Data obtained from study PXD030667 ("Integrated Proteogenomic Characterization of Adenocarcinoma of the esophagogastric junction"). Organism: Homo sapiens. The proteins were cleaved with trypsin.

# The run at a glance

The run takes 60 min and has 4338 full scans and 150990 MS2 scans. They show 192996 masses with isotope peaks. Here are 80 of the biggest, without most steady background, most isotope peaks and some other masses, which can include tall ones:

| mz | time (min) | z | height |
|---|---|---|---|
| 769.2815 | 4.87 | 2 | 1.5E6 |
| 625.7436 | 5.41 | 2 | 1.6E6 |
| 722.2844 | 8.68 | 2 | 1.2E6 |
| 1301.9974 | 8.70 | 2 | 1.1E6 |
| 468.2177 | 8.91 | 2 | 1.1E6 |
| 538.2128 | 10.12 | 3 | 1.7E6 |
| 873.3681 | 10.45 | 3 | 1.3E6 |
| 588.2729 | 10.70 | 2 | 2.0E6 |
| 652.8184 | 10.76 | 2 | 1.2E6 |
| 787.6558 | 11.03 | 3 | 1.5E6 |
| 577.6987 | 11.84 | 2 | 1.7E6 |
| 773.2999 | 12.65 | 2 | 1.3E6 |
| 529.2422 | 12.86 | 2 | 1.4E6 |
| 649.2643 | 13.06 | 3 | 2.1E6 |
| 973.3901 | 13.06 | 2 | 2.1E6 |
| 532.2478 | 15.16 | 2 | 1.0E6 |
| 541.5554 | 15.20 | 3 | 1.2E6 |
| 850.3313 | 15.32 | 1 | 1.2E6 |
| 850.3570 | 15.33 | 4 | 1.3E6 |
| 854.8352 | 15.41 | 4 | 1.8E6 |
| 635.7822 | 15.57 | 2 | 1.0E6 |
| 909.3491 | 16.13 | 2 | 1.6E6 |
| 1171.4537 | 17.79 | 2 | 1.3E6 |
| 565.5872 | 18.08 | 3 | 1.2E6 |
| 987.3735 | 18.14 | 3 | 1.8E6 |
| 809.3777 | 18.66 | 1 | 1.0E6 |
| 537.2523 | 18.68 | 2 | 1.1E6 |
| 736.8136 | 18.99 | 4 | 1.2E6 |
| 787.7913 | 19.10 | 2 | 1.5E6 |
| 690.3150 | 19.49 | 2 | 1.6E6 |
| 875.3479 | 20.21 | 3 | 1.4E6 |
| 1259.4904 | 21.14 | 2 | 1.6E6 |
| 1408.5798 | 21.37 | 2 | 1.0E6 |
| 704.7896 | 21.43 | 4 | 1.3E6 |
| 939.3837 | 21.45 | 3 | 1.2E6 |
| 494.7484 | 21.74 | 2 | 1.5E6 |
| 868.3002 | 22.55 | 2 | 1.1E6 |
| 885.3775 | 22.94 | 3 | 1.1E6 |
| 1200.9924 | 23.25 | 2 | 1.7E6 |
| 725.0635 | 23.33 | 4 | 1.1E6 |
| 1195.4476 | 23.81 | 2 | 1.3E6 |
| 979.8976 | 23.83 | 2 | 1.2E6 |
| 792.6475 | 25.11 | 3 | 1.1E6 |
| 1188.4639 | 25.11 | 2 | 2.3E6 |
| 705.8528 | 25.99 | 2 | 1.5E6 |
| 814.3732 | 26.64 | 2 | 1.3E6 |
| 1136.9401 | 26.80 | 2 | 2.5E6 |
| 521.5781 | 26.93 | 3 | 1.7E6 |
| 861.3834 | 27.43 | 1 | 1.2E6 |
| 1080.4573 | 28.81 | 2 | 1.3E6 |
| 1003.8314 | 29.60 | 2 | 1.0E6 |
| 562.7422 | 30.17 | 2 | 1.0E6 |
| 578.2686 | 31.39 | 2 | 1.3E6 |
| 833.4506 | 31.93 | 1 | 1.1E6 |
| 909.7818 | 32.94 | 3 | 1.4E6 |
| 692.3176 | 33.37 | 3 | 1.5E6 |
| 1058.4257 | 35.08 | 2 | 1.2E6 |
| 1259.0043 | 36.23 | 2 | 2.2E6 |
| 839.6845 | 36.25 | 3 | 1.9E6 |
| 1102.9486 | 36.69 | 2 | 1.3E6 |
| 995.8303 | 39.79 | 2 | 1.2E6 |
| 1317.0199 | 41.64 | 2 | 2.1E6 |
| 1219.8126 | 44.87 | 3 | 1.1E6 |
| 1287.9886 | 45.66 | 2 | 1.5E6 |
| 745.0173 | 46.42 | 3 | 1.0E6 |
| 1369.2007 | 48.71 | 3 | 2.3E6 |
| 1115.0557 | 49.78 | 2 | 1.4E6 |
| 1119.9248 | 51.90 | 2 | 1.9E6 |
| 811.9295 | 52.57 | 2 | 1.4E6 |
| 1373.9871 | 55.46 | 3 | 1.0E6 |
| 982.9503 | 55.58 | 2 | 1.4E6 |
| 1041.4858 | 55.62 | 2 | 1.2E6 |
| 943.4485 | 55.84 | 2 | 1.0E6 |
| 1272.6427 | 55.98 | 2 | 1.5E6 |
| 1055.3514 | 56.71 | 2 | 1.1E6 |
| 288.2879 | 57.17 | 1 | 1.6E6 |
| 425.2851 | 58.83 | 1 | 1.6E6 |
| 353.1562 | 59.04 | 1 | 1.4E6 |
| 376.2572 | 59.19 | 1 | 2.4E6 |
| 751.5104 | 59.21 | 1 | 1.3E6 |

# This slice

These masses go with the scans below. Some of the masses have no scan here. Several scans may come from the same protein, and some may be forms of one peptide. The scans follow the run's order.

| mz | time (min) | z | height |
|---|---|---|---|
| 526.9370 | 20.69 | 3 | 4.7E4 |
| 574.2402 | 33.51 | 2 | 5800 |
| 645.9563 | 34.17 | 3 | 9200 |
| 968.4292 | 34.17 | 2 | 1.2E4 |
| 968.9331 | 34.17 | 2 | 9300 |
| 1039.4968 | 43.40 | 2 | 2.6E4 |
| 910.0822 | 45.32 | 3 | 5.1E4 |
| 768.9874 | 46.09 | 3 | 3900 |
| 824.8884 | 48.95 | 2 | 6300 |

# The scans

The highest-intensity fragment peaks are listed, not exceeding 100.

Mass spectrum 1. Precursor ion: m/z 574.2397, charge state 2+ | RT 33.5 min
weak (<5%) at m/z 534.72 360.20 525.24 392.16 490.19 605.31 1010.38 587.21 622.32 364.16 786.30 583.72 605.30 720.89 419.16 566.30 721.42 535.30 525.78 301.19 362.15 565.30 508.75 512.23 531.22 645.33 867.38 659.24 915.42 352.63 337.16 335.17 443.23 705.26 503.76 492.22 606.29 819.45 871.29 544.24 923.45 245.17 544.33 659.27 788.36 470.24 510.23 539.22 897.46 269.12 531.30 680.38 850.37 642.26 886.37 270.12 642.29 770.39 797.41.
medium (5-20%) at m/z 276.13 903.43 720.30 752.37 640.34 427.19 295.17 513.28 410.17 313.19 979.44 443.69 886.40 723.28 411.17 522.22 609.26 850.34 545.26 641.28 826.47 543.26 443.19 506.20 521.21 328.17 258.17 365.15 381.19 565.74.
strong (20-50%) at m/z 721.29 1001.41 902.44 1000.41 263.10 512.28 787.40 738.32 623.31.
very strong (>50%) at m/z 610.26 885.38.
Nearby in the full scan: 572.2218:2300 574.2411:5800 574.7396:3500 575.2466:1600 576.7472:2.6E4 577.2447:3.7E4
What each peak is: 411.17 (y3 +S[Phospho]PK), 539.22 (y4 +Q), 610.26 (y5 +A), 738.32 (y6 +Q), 885.38 (y7 +F), 443.19 (y7^2), 1000.41 (y8 +D), 263.10 (b2 +FD), 410.17 (b3 +F), 609.26 (b5 +QA), 313.19 (y3-98), 512.28 (y5-98), 640.34 (y6-98), 721.29 (y6-17), 787.40 (y7-98), 867.38 (y7-18), 902.44 (y8-98), 392.16 (b3-18), 521.21 (b4-17), 720.30 (b6-17), 565.74 (precursor-17^2), 276.13 (int(FQ)), 1001.41 (y8 M+1)
First choice: FDFQAQS[Phospho]PK - 99%

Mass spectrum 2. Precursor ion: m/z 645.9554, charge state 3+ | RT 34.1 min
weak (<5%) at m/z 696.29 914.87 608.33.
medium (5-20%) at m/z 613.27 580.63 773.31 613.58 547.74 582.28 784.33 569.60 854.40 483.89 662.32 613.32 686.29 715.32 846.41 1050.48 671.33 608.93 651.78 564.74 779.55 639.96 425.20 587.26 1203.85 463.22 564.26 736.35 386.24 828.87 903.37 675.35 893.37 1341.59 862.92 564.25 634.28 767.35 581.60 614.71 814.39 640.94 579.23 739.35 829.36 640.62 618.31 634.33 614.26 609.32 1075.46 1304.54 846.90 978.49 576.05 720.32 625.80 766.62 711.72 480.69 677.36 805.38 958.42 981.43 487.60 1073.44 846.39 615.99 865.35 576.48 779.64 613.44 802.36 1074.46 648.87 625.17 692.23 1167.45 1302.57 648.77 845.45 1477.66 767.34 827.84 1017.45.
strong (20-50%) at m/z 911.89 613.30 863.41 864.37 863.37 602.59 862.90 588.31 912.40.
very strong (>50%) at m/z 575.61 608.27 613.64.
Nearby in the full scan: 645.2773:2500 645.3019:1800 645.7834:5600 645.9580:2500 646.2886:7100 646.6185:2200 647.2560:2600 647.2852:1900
What each peak is: 686.29 (y5), 773.31 (y6 +S), 1073.44 (y8 +NW), 1302.57 (y10 +TQ), 651.78 (y10^2), 720.32 (y11^2 +H), 784.33 (y12^2 +Q), 827.84 (y13^2 +S), 863.37 (y14^2 +A), 911.89 (y15^2 +P), 608.27 (y15^3), 634.33 (b6), 582.28 (b10^2), 625.80 (b11^2 +S), 588.31 (y5-98), 675.35 (y6-98), 671.33 (y11-98^2), 814.39 (y14-98^2), 862.90 (y15-98^2), 903.37 (y15-17^2), 846.41 (b8-17), 846.39 (b15-98^2), 613.30 (precursor-98^3), 639.96 (precursor-18^3)
First choice: IPASQHTQNWSATWT[Phospho]K - 55%; else IPASQHTQNWSAT[Phospho]WTK - 45%
The peaks do not settle the modification site.

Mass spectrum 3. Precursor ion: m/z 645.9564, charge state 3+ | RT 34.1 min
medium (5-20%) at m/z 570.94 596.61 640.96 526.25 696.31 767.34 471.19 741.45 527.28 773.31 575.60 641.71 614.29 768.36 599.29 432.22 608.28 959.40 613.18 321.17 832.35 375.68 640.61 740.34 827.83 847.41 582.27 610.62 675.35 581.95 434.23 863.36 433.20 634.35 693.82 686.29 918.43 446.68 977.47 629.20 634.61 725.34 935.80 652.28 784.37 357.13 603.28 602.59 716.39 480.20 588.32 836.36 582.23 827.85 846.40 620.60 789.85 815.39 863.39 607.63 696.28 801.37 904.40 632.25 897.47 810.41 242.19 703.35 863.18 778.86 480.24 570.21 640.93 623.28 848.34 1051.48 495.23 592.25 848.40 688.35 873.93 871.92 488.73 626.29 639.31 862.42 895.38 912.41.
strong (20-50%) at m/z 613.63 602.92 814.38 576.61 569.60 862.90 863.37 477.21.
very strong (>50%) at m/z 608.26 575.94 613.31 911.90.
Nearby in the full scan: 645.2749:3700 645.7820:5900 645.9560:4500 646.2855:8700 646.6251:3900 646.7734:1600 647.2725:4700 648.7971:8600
What each peak is: 434.23 (y3 +WTK), 686.29 (y5 +AT[Phospho]), 773.31 (y6 +S), 959.40 (y7 +W), 480.20 (y7^2), 827.85 (y13^2), 863.37 (y14^2 +A), 911.90 (y15^2 +P), 608.26 (y15^3), 432.22 (b8^2), 977.47 (b9 +N), 582.27 (b10^2 +W), 895.38 (b15^2), 588.32 (y5-98), 675.35 (y6-98), 471.19 (y7-18^2), 592.25 (y9-18^2), 778.86 (y13-98^2), 814.38 (y14-98^2), 862.90 (y15-98^2), 480.24 (b5-17), 846.40 (b8-17), 836.36 (b14-17^2), 613.31 (precursor-98^3)
First choice: IPASQHTQNWSAT[Phospho]WTK - 70%; else IPASQHTQNWS[Phospho]ATWTK - 15%; else IPASQHTQNWSATWT[Phospho]K - 10%
The peaks do not settle the modification site.

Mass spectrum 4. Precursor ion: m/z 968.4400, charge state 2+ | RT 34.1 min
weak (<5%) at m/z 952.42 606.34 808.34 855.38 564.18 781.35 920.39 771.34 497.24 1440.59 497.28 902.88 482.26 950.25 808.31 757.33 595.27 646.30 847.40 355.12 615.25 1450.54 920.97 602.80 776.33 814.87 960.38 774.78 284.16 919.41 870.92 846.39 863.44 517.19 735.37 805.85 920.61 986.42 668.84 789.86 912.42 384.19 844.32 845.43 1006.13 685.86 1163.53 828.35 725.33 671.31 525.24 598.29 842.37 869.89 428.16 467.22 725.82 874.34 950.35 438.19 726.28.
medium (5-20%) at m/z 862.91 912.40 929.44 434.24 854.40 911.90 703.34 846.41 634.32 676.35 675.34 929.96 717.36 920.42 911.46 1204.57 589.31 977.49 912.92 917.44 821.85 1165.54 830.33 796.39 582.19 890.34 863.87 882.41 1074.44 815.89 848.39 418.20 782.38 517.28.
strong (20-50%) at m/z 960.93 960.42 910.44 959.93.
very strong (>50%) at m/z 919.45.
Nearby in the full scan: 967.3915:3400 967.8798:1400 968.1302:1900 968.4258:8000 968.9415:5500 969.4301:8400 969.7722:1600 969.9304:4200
What each peak is: 434.24 (y3 +WTK), 615.25 (y4 +T[Phospho]), 911.90 (y15^2), 634.32 (b6), 735.37 (b7 +T), 863.44 (b8 +Q), 977.49 (b9 +N), 1163.53 (b10 +W), 517.28 (y4-98), 675.34 (y6-98), 1204.57 (y10-98), 602.80 (y10-98^2), 671.31 (y11-98^2), 862.91 (y15-98^2), 902.88 (y15-18^2), 717.36 (b7-18), 845.43 (b8-18), 846.41 (b8-17), 846.39 (b15-98^2), 919.45 (precursor-98^2), 959.93 (precursor-17^2), 912.40 (y15^2 M+1)
First choice: IPASQHTQNWSAT[Phospho]WTK - 70%; else IPASQHTQNWS[Phospho]ATWTK - 25%; else IPASQHTQNWSATWT[Phospho]K - 5%
The peaks do not settle the modification site.

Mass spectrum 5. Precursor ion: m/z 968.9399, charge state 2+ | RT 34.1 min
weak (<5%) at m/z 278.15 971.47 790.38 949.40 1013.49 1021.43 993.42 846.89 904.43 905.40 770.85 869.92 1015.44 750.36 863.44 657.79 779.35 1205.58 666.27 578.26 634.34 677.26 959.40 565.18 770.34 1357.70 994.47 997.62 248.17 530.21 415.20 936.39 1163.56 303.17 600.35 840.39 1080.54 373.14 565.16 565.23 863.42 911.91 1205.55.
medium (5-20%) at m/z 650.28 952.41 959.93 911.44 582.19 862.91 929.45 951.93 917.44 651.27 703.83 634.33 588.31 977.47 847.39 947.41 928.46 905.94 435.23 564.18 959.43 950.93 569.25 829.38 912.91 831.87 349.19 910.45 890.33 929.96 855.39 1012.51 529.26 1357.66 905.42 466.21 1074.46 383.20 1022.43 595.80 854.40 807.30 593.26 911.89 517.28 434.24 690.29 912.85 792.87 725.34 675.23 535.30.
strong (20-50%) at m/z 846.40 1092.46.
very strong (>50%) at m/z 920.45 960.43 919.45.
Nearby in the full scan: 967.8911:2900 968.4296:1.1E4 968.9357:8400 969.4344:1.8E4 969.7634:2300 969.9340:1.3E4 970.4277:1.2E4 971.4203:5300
What each peak is: 434.24 (y3 +WTK), 959.40 (y7), 911.89 (y15^2), 634.33 (b6), 863.44 (b8 +TQ), 977.47 (b9 +N), 1163.56 (b10 +W), 517.28 (y4-98), 588.31 (y5-98), 862.91 (y15-98^2), 846.40 (b8-17), 919.45 (precursor-98^2), 959.43 (precursor-18^2), 959.93 (precursor-17^2)
First choice: IPASQHTQNWSAT[Phospho]WTK via the M+1 peak - 25%; else IPASQHTQNWSATWT[Phospho]K via the M+1 peak - 5%
The peaks do not settle the modification site.

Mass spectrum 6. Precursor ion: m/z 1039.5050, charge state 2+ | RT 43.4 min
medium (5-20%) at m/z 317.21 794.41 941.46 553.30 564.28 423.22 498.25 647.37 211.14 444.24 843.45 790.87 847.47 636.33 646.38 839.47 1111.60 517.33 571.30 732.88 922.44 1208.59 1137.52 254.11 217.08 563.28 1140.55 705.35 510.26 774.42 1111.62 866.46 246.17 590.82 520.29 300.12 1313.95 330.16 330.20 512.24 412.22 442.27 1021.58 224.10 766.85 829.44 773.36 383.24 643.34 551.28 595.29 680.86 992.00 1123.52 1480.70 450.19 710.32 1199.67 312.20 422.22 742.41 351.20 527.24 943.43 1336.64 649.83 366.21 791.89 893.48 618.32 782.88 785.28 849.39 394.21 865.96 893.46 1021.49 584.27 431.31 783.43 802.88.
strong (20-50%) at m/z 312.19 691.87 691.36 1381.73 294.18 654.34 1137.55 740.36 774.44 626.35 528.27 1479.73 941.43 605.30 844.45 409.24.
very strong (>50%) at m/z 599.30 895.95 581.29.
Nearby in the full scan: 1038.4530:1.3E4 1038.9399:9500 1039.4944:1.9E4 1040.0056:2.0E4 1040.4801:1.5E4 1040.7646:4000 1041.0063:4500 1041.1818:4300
What each peak is: 317.21 (y3 +AVK), 517.33 (y5 +SL), 646.38 (y6 +E), 774.44 (y7 +Q), 941.43 (y8 +S[Phospho]), 1137.55 (y10 +PV), 1208.59 (y11 +A), 740.36 (y14^2 +PSS), 790.87 (y15^2 +T), 895.95 (y17^2 +PL), 217.08 (b2 +ES), 498.25 (b5 +APL), 599.30 (b6 +T), 941.46 (b10), 843.45 (y8-98), 520.29 (y10-98^2), 1381.73 (y14-98), 691.36 (y14-98^2), 581.29 (b6-18), 409.24 (int(PLTP)), 691.87 (y14-98^2 M+1)
First choice: ESAPLTPSSAPVS[Phospho]QESLAVK - 99%

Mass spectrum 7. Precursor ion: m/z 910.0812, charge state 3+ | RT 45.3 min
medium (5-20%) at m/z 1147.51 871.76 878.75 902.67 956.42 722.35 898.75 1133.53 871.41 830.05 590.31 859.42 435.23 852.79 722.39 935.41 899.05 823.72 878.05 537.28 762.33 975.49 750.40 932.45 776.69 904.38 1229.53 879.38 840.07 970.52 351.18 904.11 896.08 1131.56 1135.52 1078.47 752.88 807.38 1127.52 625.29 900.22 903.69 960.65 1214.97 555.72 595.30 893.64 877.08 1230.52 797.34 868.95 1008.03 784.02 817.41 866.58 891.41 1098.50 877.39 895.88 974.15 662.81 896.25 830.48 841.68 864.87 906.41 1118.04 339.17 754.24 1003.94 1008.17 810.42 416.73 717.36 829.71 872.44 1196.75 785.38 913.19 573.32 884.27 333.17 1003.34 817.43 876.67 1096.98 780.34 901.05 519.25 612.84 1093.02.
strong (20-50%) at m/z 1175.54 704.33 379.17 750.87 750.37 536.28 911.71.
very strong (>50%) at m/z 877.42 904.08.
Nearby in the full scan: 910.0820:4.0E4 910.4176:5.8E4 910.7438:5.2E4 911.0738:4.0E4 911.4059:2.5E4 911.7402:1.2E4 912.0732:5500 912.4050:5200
What each peak is: 435.23 (y3 +PYR), 536.28 (y4 +T), 722.35 (y5 +W), 859.42 (y6 +H), 750.37 (y12^2), 877.39 (y14^2 +SS[Phospho]), 956.42 (y16^2 +GT), 1175.54 (y20^2), 829.71 (y21^3 +H), 379.17 (b4), 704.33 (b7 +PLD), 817.43 (b8 +L), 975.49 (b10 +GT), 1229.53 (b12 +SS[Phospho]), 935.41 (b18^2), 1003.94 (b19^2 +H), 1096.98 (b20^2 +W), 1147.51 (b21^2 +T), 519.25 (y4-17), 1131.56 (b12-98), 762.33 (b15-18^2), 351.18 (a4), 877.42 (precursor-98^3), 904.08 (precursor-18^3), 750.87 (y12^2 M+1)
First choice: GPSHPLDLGTSS[Phospho]PNTSQIHWTPYR - 60%; else GPSHPLDLGTS[Phospho]SPNTSQIHWTPYR - 25%
The peaks do not settle the modification site.

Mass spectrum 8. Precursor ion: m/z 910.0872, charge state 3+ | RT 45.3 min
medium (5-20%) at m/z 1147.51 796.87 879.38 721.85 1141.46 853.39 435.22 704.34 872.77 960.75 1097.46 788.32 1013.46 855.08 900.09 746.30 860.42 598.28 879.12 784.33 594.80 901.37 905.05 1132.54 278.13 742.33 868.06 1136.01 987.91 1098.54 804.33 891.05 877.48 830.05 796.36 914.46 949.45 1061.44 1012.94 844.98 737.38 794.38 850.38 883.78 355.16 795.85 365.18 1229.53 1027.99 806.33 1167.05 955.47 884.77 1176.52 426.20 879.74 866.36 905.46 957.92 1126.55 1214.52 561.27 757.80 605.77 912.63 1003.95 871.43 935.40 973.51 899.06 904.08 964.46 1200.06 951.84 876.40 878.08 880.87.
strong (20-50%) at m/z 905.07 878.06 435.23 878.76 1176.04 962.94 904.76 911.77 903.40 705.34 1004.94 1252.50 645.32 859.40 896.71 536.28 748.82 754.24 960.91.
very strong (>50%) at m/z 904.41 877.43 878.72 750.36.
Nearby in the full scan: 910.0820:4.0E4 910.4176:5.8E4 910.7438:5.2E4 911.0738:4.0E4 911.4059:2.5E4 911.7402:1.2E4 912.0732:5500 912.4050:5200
What each peak is: 435.23 (y3 +PYR), 536.28 (y4 +T), 704.34 (b7), 1229.53 (b12), 1003.95 (b19^2), 1147.51 (b21^2 +WT), 705.34 (y5-17), 955.47 (y7-17), 1126.55 (y20-98^2), 806.33 (b16-17^2), 877.43 (precursor-98^3), 904.08 (precursor-18^3), 904.41 (precursor-17^3)
First choice: GPSHPLDLGTSS[Phospho]PNTSQIHWTPYR - 50%; else GPSHPLDLGTS[Phospho]SPNTSQIHWTPYR - 15%; else GPSHPLDLGT[Phospho]SSPNTSQIHWTPYR - 10%; else GPSHPLDLGTSSPNTS[Phospho]QIHWTPYR - 10%
The peaks do not settle the modification site.

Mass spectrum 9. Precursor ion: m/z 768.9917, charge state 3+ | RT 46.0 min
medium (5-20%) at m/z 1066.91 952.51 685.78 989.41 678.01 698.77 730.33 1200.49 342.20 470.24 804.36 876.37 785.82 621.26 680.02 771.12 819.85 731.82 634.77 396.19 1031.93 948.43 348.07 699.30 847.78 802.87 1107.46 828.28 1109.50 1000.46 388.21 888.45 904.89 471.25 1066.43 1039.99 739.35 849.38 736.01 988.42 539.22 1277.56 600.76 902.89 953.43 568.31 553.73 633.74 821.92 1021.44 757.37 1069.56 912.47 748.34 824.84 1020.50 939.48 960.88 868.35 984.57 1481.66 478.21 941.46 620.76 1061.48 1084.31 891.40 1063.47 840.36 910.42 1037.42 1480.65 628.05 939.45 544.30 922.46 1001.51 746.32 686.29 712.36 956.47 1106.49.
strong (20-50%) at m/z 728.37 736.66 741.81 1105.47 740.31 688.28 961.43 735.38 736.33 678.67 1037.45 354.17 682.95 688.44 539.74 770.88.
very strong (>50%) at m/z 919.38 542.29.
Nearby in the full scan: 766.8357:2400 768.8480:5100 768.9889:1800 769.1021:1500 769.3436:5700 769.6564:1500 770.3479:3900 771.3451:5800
What each peak is: 388.21 (y4), 542.29 (y6 +PG), 728.37 (y7 +W), 1037.45 (y9 +QT[Phospho]), 1200.49 (y10 +Y), 600.76 (y10^2), 539.22 (b5), 919.38 (b9), 1105.47 (b10 +W), 634.77 (b11^2 +Y), 939.48 (y9-98), 470.24 (y9-98^2), 740.31 (b13-98^2), 736.33 (precursor-98^3), 478.21 (int(WYQ)), 736.66 (precursor-98^3 M+1)
First choice: DASQHPDPAWYQT[Phospho]WPGPGSK - 85%

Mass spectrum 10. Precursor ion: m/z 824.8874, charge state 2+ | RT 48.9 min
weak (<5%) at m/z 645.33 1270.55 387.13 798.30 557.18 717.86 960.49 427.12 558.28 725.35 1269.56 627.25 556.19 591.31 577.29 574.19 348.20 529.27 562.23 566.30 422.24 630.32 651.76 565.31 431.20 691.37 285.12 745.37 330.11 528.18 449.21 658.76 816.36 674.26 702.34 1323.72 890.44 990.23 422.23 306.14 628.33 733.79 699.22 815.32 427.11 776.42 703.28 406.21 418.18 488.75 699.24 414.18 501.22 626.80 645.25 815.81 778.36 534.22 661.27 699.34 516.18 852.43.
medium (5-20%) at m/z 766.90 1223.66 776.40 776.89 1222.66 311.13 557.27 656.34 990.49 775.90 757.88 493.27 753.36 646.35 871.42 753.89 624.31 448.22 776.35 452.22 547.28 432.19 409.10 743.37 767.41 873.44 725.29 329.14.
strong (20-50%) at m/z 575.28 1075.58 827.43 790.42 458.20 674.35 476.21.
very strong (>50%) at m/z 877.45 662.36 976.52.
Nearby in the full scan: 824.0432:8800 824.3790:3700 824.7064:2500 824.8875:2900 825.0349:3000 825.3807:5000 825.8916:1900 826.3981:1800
What each peak is: 452.22 (y3 +NYR), 565.31 (y4 +L), 662.36 (y5 +P), 790.42 (y6 +Q), 877.45 (y7 +S), 976.52 (y8 +V), 488.75 (y8^2), 1075.58 (y9 +V), 1222.66 (y10 +F), 427.12 (b4), 574.19 (b5 +F), 645.33 (y5-17), 329.14 (b4-98), 409.10 (b4-18), 476.21 (b5-98), 575.28 (b6-98), 674.35 (b7-98), 775.90 (precursor-98^2), 816.36 (precursor-17^2), 306.14 (int(GTF)), 776.40 (precursor-98^2 M+1), 1223.66 (y10 M+1)
First choice: S[Phospho]TGTFVVSQPLNYR - 70%; else ST[Phospho]GTFVVSQPLNYR - 30%
The peaks do not settle the modification site.

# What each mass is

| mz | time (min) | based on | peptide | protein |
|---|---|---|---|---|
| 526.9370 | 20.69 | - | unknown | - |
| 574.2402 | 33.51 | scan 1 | FDFQAQS[Phospho]PK | SORBS3 |
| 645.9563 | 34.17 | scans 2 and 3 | IPASQHTQNWSAT[Phospho]WTK (site uncertain) | SORBS3 |
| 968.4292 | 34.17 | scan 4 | IPASQHTQNWSAT[Phospho]WTK (site uncertain) | SORBS3 |
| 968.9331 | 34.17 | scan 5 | IPASQHTQNWSAT[Phospho]WTK via the M+1 peak (only a guess) | SORBS3, if the peptide is right |
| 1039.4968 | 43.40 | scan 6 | ESAPLTPSSAPVS[Phospho]QESLAVK | DMXL1 |
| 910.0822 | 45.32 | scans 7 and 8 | GPSHPLDLGTSS[Phospho]PNTSQIHWTPYR (site uncertain) | SORBS3 |
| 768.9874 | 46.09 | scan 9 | DASQHPDPAWYQT[Phospho]WPGPGSK | SORBS3 |
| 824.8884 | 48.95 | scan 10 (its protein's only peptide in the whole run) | S[Phospho]TGTFVVSQPLNYR (site uncertain) | ALDH9A1 (rests on one peptide) |

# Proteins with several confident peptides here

- Scans 1, 2, 3, 4, 7, 8 and 9: 4 peptides of Vinexin (SORBS3, O60504). These scans cover residues 68-87, 94-109, 389-397 and 595-618 of its 671 residues. Scan 5 may belong here too.